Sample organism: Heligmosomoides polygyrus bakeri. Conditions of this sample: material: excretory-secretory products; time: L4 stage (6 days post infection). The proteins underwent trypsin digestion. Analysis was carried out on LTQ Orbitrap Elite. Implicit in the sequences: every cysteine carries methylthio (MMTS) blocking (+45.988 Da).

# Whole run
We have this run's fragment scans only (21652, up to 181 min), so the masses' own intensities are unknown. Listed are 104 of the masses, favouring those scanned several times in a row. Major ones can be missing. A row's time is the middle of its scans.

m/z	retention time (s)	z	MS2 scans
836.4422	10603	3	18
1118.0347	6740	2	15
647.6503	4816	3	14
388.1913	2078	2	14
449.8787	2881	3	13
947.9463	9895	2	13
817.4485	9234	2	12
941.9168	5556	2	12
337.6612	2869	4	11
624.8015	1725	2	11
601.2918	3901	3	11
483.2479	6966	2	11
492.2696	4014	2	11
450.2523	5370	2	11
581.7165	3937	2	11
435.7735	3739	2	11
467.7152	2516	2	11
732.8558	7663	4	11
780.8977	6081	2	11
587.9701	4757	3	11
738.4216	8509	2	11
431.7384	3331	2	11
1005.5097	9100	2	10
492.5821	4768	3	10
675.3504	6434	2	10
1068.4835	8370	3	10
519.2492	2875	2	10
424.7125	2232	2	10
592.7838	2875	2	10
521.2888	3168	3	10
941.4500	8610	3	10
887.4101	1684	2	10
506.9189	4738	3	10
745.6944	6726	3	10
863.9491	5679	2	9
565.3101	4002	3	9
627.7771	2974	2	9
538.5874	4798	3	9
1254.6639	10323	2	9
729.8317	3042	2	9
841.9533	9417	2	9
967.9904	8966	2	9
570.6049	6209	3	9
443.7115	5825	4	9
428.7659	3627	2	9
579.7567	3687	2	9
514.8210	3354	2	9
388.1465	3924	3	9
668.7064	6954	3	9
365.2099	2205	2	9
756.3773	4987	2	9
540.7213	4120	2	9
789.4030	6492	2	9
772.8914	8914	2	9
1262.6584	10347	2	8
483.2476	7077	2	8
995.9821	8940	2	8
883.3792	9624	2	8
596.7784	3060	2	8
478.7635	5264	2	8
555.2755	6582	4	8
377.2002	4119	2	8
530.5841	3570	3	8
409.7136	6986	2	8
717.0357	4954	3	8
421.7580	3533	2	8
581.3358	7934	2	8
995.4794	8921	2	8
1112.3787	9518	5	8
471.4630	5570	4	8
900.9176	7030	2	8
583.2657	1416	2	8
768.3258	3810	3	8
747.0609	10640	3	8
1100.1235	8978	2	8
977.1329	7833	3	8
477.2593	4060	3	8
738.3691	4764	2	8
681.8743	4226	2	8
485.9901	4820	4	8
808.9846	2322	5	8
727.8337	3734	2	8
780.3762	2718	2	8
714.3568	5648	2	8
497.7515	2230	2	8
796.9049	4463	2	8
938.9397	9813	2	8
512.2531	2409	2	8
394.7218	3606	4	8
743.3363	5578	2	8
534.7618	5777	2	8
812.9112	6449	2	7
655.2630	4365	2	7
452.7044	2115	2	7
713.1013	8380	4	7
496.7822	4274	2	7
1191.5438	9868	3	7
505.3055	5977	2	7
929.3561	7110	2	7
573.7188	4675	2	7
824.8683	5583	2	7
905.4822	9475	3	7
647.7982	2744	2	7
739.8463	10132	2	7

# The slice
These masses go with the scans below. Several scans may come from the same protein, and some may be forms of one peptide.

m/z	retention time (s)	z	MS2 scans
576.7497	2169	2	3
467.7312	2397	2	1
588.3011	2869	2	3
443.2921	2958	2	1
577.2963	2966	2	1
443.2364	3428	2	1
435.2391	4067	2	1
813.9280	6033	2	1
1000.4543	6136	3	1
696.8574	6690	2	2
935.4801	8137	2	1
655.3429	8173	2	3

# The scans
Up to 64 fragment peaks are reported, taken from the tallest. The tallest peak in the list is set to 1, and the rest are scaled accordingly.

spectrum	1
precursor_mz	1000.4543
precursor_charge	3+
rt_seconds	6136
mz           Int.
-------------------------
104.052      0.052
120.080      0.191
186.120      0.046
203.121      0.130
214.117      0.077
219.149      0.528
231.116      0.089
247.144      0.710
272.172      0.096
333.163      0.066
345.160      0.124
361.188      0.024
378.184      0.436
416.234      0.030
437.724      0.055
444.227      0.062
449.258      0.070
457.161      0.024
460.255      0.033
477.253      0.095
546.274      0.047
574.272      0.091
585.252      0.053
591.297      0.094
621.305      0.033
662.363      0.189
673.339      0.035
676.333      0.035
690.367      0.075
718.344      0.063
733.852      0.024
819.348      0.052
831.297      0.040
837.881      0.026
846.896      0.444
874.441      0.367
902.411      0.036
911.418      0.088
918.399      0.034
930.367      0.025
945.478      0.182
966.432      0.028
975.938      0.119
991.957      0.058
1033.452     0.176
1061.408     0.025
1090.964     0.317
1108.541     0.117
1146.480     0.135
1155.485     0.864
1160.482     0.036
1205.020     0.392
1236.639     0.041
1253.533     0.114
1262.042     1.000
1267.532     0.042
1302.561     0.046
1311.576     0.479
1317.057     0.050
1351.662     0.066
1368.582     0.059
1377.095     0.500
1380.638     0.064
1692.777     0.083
Best candidate: FVMVNVEDDEEPEDDKYAPDGGYIPR
Confidence: very likely
Source protein: Thioredoxin domain-containing protein (HPBE_LOCUS14986, A0A183G1C9)
Peak assignments: 104.052 [immonium M] | 120.080 [immonium F] | 203.121 [internal VM-CO] | 214.117 [internal VN] | 219.149 [a(2)+] | 231.116 [internal VM] | 247.144 [b(2)+] | 272.172 [y(2)+] | 345.160 [internal MVN] | 378.184 [b(3)+] | 437.724 [y(8)++] | 444.227 [internal VMVN] | 449.258 [a(4)+] | 460.255 [internal KYAP] | 477.253 [b(4)+] | 574.272 [b(5)-NH3+] | 585.252 [internal PEDDK] | 591.297 [b(5)+] | 662.363 [y(6)+] | 673.339 [b(6)-NH3+] | 676.333 [y(12)++] | 690.367 [b(6)+] | 733.852 [y(13)++] | 846.896 [y(15)++] | 874.441 [y(8)+] | 902.411 [y(16)-H2O++] | 911.418 [y(16)++] | 918.399 [y(24)+++] | 945.478 [y(9)+] | 975.938 [y(17)++] | 1033.452 [y(18)++] | 1090.964 [y(19)++] | 1108.541 [y(10)+] | 1146.480 [y(20)-H2O++] | 1155.485 [y(20)++] | 1160.482 [b(10)-H2O+] | 1205.020 [y(21)++] | 1236.639 [y(11)+] | 1253.533 [y(22)-NH3++] | 1262.042 [y(22)++] | 1302.561 [y(23)-H2O++] | 1311.576 [y(23)++] | 1351.662 [y(12)+] | 1368.582 [y(24)-NH3++] | 1377.095 [y(24)++] | 1692.777 [y(15)+]

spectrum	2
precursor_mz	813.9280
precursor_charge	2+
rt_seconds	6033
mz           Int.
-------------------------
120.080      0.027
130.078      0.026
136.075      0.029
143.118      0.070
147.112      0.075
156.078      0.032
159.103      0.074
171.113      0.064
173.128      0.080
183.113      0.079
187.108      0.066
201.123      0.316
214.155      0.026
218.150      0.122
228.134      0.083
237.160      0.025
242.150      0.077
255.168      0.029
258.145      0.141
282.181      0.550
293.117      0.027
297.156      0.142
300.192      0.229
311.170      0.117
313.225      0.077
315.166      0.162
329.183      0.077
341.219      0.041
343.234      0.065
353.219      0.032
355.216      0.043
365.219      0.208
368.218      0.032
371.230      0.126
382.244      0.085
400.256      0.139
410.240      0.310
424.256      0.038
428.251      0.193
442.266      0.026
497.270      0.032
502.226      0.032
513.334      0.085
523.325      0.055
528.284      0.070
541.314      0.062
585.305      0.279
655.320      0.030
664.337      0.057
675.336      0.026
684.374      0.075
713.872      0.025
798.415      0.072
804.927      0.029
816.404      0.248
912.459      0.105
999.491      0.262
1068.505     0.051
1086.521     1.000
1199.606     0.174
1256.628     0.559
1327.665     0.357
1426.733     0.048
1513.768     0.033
Best candidate: ISVAGISSNNVGYFAK
Confidence: near certain
Source protein: Aspartate aminotransferase (A0A8L8Q7A9)
Peak assignments: 120.080 [immonium F] | 136.075 [immonium Y] | 143.118 [internal VA-CO] | 147.112 [y(1)+] | 171.113 [internal VA] | 173.128 [a(2)+] | 183.113 [b(2)-H2O+] | 187.108 [internal SV] | 201.123 [b(2)+] | 218.150 [y(2)+] | 228.134 [internal VAG] | 242.150 [internal AGI] | 258.145 [internal SVA] | 282.181 [b(3)-H2O+] | 300.192 [b(3)+] | 315.166 [internal SVAG] | 329.183 [internal AGIS] | 341.219 [internal VAGI] | 343.234 [a(4)+] | 353.219 [b(4)-H2O+] | 365.219 [y(3)+] | 371.230 [b(4)+] | 400.256 [a(5)+] | 410.240 [b(5)-H2O+] | 428.251 [b(5)+] | 523.325 [b(6)-H2O+] | 528.284 [y(4)+] | 585.305 [y(5)+] | 664.337 [y(13)++] | 684.374 [y(6)+] | 713.872 [y(14)++] | 798.415 [y(7)+] | 804.927 [prec-H2O++] | 912.459 [y(8)+] | 999.491 [y(9)+] | 1068.505 [y(10)-H2O+] | 1086.521 [y(10)+] | 1199.606 [y(11)+] | 1256.628 [y(12)+] | 1327.665 [y(13)+] | 1426.733 [y(14)+] | 1513.768 [y(15)+]

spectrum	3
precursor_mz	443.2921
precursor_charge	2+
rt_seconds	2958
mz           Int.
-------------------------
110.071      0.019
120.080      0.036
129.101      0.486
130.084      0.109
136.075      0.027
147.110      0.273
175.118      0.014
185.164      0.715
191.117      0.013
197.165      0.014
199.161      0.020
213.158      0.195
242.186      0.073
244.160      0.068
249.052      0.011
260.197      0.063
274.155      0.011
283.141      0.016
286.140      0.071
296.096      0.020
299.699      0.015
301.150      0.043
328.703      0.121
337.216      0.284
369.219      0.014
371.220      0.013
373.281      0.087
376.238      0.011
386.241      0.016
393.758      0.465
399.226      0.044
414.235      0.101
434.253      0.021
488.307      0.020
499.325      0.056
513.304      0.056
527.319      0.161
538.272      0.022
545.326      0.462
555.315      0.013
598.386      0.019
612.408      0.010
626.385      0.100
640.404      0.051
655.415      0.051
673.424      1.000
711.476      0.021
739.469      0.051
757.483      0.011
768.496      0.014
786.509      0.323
Best candidate: VLKGDLLK
Confidence: near certain
Source protein: DUF148 domain-containing protein (A0A183F1W0)
Peak assignments: 129.101 [y(1)-H2O+] | 185.164 [a(2)+] | 213.158 [b(2)+] | 242.186 [y(2)-H2O+] | 260.197 [y(2)+] | 286.140 [internal GDL] | 301.150 [internal KGD] | 328.703 [y(6)-NH3++] | 337.216 [y(6)++] | 373.281 [y(3)+] | 393.758 [y(7)++] | 399.226 [internal GDLL] | 414.235 [internal LKGD] | 488.307 [y(4)+] | 513.304 [b(5)+] | 527.319 [y(5)-H2O+] | 545.326 [y(5)+] | 626.385 [b(6)+] | 655.415 [y(6)-H2O+] | 673.424 [y(6)+] | 711.476 [a(7)+] | 739.469 [b(7)+] | 768.496 [y(7)-H2O+] | 786.509 [y(7)+]

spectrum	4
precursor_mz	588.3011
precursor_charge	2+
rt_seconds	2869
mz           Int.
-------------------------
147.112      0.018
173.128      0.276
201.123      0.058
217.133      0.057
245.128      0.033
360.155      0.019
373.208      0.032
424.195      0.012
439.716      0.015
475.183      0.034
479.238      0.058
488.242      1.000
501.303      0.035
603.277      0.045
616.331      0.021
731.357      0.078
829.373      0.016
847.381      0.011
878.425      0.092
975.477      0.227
Best candidate: SIPFDDKPEK
Confidence: near certain
Source protein: DUF148 domain-containing protein (A0A183F1W0)
Peak assignments: 147.112 [y(1)+] | 173.128 [a(2)+] | 201.123 [b(2)+] | 217.133 [internal PF-CO] | 245.128 [internal PF] | 360.155 [internal PFD] | 373.208 [y(3)+] | 439.716 [y(7)++] | 475.183 [internal PFDD] | 479.238 [y(8)-H2O++] | 488.242 [y(8)++] | 501.303 [y(4)+] | 603.277 [internal PFDDK] | 616.331 [y(5)+] | 731.357 [y(6)+] | 878.425 [y(7)+] | 975.477 [y(8)+]

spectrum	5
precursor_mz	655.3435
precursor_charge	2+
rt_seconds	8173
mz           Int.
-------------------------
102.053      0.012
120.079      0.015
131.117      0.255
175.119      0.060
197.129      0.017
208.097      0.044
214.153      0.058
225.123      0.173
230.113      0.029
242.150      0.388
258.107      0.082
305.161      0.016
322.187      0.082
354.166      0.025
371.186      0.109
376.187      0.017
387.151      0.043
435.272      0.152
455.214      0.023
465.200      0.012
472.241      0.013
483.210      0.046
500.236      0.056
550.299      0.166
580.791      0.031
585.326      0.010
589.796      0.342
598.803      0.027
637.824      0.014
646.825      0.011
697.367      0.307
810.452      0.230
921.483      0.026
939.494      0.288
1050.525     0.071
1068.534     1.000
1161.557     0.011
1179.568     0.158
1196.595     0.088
Best candidate: IQEELFDIFR
Confidence: near certain
Source protein: DUF148 domain-containing protein (A0A183F1W0)
Peak assignments: 120.079 [immonium F] | 175.119 [y(1)+] | 214.153 [a(2)+] | 225.123 [b(2)-NH3+] | 230.113 [internal QE-CO] | 242.150 [b(2)+] | 258.107 [internal QE] | 305.161 [y(2)-NH3+] | 322.187 [y(2)+] | 354.166 [b(3)-NH3+] | 376.187 [internal LFD] | 387.151 [internal QEE] | 435.272 [y(3)+] | 472.241 [a(4)+] | 483.210 [b(4)-NH3+] | 500.236 [b(4)+] | 550.299 [y(4)+] | 589.796 [y(9)-H2O++] | 598.803 [y(9)++] | 646.825 [prec-NH3++] | 697.367 [y(5)+] | 810.452 [y(6)+] | 921.483 [y(7)-H2O+] | 939.494 [y(7)+] | 1050.525 [y(8)-H2O+] | 1068.534 [y(8)+] | 1179.568 [y(9)-NH3+] | 1196.595 [y(9)+]

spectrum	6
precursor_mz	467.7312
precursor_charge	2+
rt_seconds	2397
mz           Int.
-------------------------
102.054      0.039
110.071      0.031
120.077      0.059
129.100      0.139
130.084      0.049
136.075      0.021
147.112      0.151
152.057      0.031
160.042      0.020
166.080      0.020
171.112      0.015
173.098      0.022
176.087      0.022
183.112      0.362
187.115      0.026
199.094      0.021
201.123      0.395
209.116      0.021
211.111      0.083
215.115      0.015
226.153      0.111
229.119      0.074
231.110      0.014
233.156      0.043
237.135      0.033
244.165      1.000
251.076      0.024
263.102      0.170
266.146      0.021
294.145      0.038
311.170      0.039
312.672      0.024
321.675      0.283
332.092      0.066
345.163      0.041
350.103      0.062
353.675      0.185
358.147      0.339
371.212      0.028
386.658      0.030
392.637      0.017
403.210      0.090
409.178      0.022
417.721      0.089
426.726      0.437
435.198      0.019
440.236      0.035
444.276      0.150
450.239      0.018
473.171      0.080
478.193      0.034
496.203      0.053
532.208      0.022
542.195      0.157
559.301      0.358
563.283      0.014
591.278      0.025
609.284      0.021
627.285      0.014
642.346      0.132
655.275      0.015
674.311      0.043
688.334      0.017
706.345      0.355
Best candidate: EVM(+15.99)DSLPK
Confidence: near certain
Source protein: DUF148 domain-containing protein (A0A183F1W0)
Peak assignments: 102.054 [a(1)+] | 130.084 [y(1)-NH3+] | 147.112 [y(1)+] | 201.123 [a(2)+] | 211.111 [b(2)-H2O+] | 226.153 [y(2)-H2O+] | 229.119 [b(2)+] | 244.165 [y(2)+] | 321.675 [y(6)-CH4SO++] | 332.092 [internal M(+15.99)DS-H2O] | 345.163 [y(6)-NH3++] | 350.103 [internal M(+15.99)DS] | 353.675 [y(6)++] | 358.147 [b(3)-H2O+] | 371.212 [y(7)-CH4SO++] | 403.210 [y(7)++] | 444.276 [y(4)+] | 473.171 [b(4)-H2O+] | 559.301 [y(5)+] | 642.346 [y(6)-CH4SO+] | 688.334 [y(6)-H2O+] | 706.345 [y(6)+]

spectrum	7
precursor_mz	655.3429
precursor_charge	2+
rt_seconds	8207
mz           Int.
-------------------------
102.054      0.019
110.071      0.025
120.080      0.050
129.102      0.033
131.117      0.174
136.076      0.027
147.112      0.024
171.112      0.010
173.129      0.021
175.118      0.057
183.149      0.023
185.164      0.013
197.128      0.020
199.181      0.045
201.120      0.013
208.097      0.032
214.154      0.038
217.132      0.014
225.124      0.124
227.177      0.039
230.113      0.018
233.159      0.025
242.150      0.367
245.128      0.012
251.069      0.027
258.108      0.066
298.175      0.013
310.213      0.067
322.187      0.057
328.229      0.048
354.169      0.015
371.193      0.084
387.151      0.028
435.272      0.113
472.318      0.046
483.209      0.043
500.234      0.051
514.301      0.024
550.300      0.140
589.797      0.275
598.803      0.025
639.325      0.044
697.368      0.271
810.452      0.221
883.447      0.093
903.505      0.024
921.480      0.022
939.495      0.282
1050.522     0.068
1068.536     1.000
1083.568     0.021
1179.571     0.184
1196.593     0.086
Same precursor as scan 5. Recurring here: scan 5's y(3)+, y(4)+, y(5)+, y(6)+, y(7)+, y(8)+, y(9)+ and y(9)++.
Best candidate: IQEELFDIFR
Confidence: near certain
Source protein: DUF148 domain-containing protein (A0A183F1W0)
Peak assignments: 102.054 [immonium E] | 120.080 [immonium F] | 175.118 [y(1)+] | 214.154 [a(2)+] | 225.124 [b(2)-NH3+] | 230.113 [internal QE-CO] | 242.150 [b(2)+] | 258.108 [internal QE] | 322.187 [y(2)+] | 354.169 [b(3)-NH3+] | 371.193 [b(3)+] | 387.151 [internal QEE] | 435.272 [y(3)+] | 483.209 [b(4)-NH3+] | 500.234 [b(4)+] | 550.300 [y(4)+] | 589.797 [y(9)-H2O++] | 598.803 [y(9)++] | 697.368 [y(5)+] | 810.452 [y(6)+] | 921.480 [y(7)-H2O+] | 939.495 [y(7)+] | 1050.522 [y(8)-H2O+] | 1068.536 [y(8)+] | 1179.571 [y(9)-NH3+] | 1196.593 [y(9)+]

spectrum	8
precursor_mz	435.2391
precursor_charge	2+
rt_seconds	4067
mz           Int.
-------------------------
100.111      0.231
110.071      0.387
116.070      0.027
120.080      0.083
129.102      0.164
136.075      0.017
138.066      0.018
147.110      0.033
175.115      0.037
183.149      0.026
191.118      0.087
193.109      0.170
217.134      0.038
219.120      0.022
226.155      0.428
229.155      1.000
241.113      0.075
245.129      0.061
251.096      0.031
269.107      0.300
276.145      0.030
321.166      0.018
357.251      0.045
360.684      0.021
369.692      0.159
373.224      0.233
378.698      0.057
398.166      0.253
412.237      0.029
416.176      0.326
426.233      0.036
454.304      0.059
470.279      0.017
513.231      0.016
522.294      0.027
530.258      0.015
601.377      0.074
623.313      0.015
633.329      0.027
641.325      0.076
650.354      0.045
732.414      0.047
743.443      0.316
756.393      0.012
Best candidate: HMFPKPL
Confidence: near certain
Source protein: DUF148 domain-containing protein (A0A183F1W0)
Peak assignments: 110.071 [immonium H] | 120.080 [immonium F] | 217.134 [internal FP-CO] | 226.155 [internal PK] | 229.155 [y(2)+] | 241.113 [a(2)+] | 245.129 [internal FP] | 251.096 [b(2)-H2O+] | 269.107 [b(2)+] | 321.166 [b(5)++] | 357.251 [y(3)+] | 360.684 [b(6)-H2O++] | 369.692 [b(6)++] | 373.224 [internal FPK] | 398.166 [b(3)-H2O+] | 416.176 [b(3)+] | 426.233 [prec-H2O++] | 454.304 [y(4)+] | 470.279 [internal FPKP] | 513.231 [b(4)+] | 601.377 [y(5)+] | 623.313 [b(5)-H2O+] | 641.325 [b(5)+] | 732.414 [y(6)+]

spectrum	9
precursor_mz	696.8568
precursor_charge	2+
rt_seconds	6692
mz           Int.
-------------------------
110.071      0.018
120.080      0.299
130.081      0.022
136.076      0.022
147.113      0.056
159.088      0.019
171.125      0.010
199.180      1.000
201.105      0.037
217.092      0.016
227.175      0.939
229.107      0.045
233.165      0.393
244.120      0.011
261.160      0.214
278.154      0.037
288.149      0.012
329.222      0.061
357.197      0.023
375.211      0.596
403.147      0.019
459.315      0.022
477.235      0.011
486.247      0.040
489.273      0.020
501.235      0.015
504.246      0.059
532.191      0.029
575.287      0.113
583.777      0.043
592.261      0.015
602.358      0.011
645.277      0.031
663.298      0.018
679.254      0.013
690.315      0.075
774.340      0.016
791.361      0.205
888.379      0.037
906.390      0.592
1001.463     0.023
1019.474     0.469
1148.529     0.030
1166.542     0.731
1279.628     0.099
Best candidate: ILFLDTDAEPMK
Confidence: near certain
Source protein: Thioredoxin domain-containing protein (HPBE_LOCUS14986, A0A183G1C9)
Peak assignments: 120.080 [immonium F] | 147.113 [y(1)+] | 199.180 [a(2)+] | 227.175 [b(2)+] | 233.165 [internal LF-CO] | 261.160 [internal LF] | 278.154 [y(2)+] | 357.197 [y(3)-H2O+] | 375.211 [y(3)+] | 403.147 [internal DTDA] | 477.235 [internal FLDT] | 489.273 [internal LFLD] | 501.235 [y(9)-H2O++] | 504.246 [y(4)+] | 575.287 [y(5)+] | 583.777 [y(10)++] | 602.358 [b(5)+] | 690.315 [y(6)+] | 774.340 [y(7)-NH3+] | 791.361 [y(7)+] | 888.379 [y(8)-H2O+] | 906.390 [y(8)+] | 1001.463 [y(9)-H2O+] | 1019.474 [y(9)+] | 1148.529 [y(10)-H2O+] | 1166.542 [y(10)+] | 1279.628 [y(11)+]

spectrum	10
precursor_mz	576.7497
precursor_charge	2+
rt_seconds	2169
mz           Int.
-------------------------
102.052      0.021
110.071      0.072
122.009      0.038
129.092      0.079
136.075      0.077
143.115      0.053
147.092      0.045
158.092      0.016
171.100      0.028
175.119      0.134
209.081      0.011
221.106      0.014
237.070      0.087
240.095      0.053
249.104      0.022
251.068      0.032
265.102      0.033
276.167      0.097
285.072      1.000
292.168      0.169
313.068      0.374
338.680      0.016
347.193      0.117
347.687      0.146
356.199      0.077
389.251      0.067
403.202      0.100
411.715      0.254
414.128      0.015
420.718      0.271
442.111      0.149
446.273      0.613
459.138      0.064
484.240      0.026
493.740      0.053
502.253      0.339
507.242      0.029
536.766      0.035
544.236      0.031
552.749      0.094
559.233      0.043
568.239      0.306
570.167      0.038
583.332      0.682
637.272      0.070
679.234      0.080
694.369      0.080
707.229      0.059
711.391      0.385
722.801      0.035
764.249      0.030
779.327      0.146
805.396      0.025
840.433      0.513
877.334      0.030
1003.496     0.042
Best candidate: CYEQHGLTR
Confidence: near certain
Source protein: DUF148 domain-containing protein (A0A183F1W0)
Peak assignments: 110.071 [immonium H] | 122.009 [a(1)+] | 136.075 [immonium Y] | 158.092 [y(1)-NH3+] | 175.119 [y(1)+] | 276.167 [y(2)+] | 285.072 [a(2)+] | 292.168 [y(5)++] | 313.068 [b(2)+] | 347.193 [y(6)-H2O++] | 347.687 [y(6)-NH3++] | 356.199 [y(6)++] | 389.251 [y(3)+] | 411.715 [y(7)-H2O++] | 420.718 [y(7)++] | 442.111 [b(3)+] | 446.273 [y(4)+] | 493.740 [y(8)-NH3++] | 502.253 [y(8)++] | 568.239 [prec-NH3++] | 570.167 [b(4)+] | 583.332 [y(5)+] | 679.234 [a(5)+] | 694.369 [y(6)-NH3+] | 707.229 [b(5)+] | 711.391 [y(6)+] | 764.249 [b(6)+] | 840.433 [y(7)+] | 877.334 [b(7)+] | 1003.496 [y(8)+]

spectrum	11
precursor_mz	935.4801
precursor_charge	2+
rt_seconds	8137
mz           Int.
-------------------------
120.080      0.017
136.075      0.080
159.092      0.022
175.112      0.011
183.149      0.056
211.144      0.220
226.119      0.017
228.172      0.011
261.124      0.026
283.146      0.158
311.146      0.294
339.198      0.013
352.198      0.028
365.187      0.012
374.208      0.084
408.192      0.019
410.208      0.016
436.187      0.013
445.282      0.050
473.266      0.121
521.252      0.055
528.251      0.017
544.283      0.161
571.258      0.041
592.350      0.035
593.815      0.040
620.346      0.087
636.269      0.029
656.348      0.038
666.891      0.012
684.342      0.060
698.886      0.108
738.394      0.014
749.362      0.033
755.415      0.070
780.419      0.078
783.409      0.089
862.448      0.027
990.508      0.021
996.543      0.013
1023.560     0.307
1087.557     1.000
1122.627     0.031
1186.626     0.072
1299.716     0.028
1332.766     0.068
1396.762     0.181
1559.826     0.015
Best candidate: YFYPLVPQLIDAM(+15.99)QR
Confidence: near certain
Source protein: Thioredoxin domain-containing protein (HPBE_LOCUS14986, A0A183G1C9)
Peak assignments: 120.080 [immonium F] | 136.075 [immonium Y] | 183.149 [internal PL-CO] | 211.144 [internal PL] | 226.119 [internal PQ] | 261.124 [internal YP] | 283.146 [a(2)+] | 374.208 [internal YPL] | 408.192 [internal FYP] | 521.252 [y(4)+] | 544.283 [y(9)++] | 571.258 [b(4)+] | 593.815 [y(10)++] | 656.348 [a(5)+] | 666.891 [y(12)-CH4SO++] | 684.342 [b(5)+] | 698.886 [y(12)++] | 749.362 [y(6)+] | 755.415 [a(6)+] | 780.419 [y(13)++] | 783.409 [b(6)+] | 862.448 [y(7)+] | 990.508 [y(8)+] | 1023.560 [y(9)-CH4SO+] | 1087.557 [y(9)+] | 1122.627 [y(10)-CH4SO+] | 1186.626 [y(10)+] | 1299.716 [y(11)+] | 1332.766 [y(12)-CH4SO+] | 1396.762 [y(12)+] | 1559.826 [y(13)+]

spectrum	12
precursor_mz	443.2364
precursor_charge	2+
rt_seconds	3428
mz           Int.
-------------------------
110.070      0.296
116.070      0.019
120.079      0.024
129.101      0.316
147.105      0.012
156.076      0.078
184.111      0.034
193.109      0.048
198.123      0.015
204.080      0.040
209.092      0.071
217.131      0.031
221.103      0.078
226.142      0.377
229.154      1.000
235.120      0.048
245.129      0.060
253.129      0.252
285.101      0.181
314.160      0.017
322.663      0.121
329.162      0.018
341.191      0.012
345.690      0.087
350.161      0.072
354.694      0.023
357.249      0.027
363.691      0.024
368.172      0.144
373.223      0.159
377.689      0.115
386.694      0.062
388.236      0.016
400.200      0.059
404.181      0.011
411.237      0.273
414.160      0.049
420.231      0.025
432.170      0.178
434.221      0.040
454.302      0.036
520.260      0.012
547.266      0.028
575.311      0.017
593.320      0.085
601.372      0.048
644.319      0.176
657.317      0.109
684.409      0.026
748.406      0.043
Relative to scan 8, this peptide measures about 15.99 Da heavier. Recurring here: that scan's y(2)+, y(3)+, y(4)+ and y(5)+. Shifted by that mass, divided by the ion's charge: that scan's b(2)+ to 285.101, b(3)+ to 432.170, b(5)+ to 657.317, b(5)++ to 329.162, b(6)++ to 377.689.
Best candidate: HM(+15.99)FPKPL
Confidence: near certain
Source protein: DUF148 domain-containing protein (A0A183F1W0)
Peak assignments: 110.070 [immonium H] | 120.079 [immonium F] | 221.103 [b(2)-CH4SO+] | 229.154 [y(2)+] | 245.129 [internal FP] | 285.101 [b(2)+] | 329.162 [b(5)++] | 357.249 [y(3)+] | 368.172 [b(3)-CH4SO+] | 373.223 [internal FPK] | 377.689 [b(6)++] | 411.237 [prec-CH4SO++] | 414.160 [b(3)-H2O+] | 432.170 [b(3)+] | 454.302 [y(4)+] | 520.260 [internal M(+15.99)FPK] | 593.320 [b(5)-CH4SO+] | 601.372 [y(5)+] | 657.317 [b(5)+] | 684.409 [y(6)-CH4SO+] | 748.406 [y(6)+]

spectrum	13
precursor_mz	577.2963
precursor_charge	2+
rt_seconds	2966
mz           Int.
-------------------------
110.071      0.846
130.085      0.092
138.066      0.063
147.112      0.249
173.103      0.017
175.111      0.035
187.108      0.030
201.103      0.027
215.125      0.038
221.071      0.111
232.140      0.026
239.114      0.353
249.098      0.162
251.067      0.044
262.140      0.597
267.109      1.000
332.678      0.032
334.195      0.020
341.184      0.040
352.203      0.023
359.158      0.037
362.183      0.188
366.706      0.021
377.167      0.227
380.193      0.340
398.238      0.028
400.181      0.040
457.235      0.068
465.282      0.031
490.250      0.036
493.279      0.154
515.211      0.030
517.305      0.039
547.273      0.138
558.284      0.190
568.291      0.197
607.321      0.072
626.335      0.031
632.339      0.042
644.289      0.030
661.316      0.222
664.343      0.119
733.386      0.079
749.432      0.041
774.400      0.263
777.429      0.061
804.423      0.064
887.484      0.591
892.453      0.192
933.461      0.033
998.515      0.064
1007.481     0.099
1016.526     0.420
Best candidate: HEIINGLDDK
Confidence: near certain
Source protein: DUF148 domain-containing protein (A0A183F1W0)
Peak assignments: 110.071 [immonium H] | 130.085 [y(1)-NH3+] | 147.112 [y(1)+] | 239.114 [a(2)+] | 249.098 [b(2)-H2O+] | 262.140 [y(2)+] | 267.109 [b(2)+] | 332.678 [b(6)++] | 352.203 [a(3)+] | 359.158 [y(3)-H2O+] | 362.183 [b(3)-H2O+] | 377.167 [y(3)+] | 380.193 [b(3)+] | 398.238 [internal IING] | 400.181 [internal NGLD] | 465.282 [a(4)+] | 490.250 [y(4)+] | 493.279 [b(4)+] | 547.273 [y(5)+] | 568.291 [prec-H2O++] | 607.321 [b(5)+] | 644.289 [y(6)-NH3+] | 661.316 [y(6)+] | 664.343 [b(6)+] | 749.432 [a(7)+] | 774.400 [y(7)+] | 777.429 [b(7)+] | 887.484 [y(8)+] | 892.453 [b(8)+] | 998.515 [y(9)-H2O+] | 1007.481 [b(9)+] | 1016.526 [y(9)+]

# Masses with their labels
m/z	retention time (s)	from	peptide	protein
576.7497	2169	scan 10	CYEQHGLTR	DUF148 domain-containing protein (A0A183F1W0)
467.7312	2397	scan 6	EVM(+15.99)DSLPK	DUF148 domain-containing protein (A0A183F1W0)
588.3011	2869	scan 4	SIPFDDKPEK	DUF148 domain-containing protein (A0A183F1W0)
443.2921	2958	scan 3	VLKGDLLK	DUF148 domain-containing protein (A0A183F1W0)
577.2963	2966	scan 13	HEIINGLDDK	DUF148 domain-containing protein (A0A183F1W0)
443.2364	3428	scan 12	HM(+15.99)FPKPL	DUF148 domain-containing protein (A0A183F1W0)
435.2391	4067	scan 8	HMFPKPL	DUF148 domain-containing protein (A0A183F1W0)
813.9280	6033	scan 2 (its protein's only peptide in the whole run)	ISVAGISSNNVGYFAK	Aspartate aminotransferase (A0A8L8Q7A9) (rests on one peptide)
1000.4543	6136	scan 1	FVMVNVEDDEEPEDDKYAPDGGYIPR	Thioredoxin domain-containing protein (A0A183G1C9)
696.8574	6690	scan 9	ILFLDTDAEPMK	Thioredoxin domain-containing protein (A0A183G1C9)
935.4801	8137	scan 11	YFYPLVPQLIDAM(+15.99)QR	Thioredoxin domain-containing protein (A0A183G1C9)
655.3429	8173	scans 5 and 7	IQEELFDIFR	DUF148 domain-containing protein (A0A183F1W0)

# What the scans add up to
- Scans 1, 9 and 11: 3 peptides of Thioredoxin domain-containing protein (HPBE_LOCUS14986, A0A183G1C9). These scans cover residues 66-103 and 115-129 of its 180 residues.
- Scans 3, 4, 5, 6, 7, 8, 10, 12 and 13: 7 peptides of DUF148 domain-containing protein (A0A183F1W0). These scans cover residues 29-45, 80-89, 97-104, 140-159 and 162-168 of its 168 residues.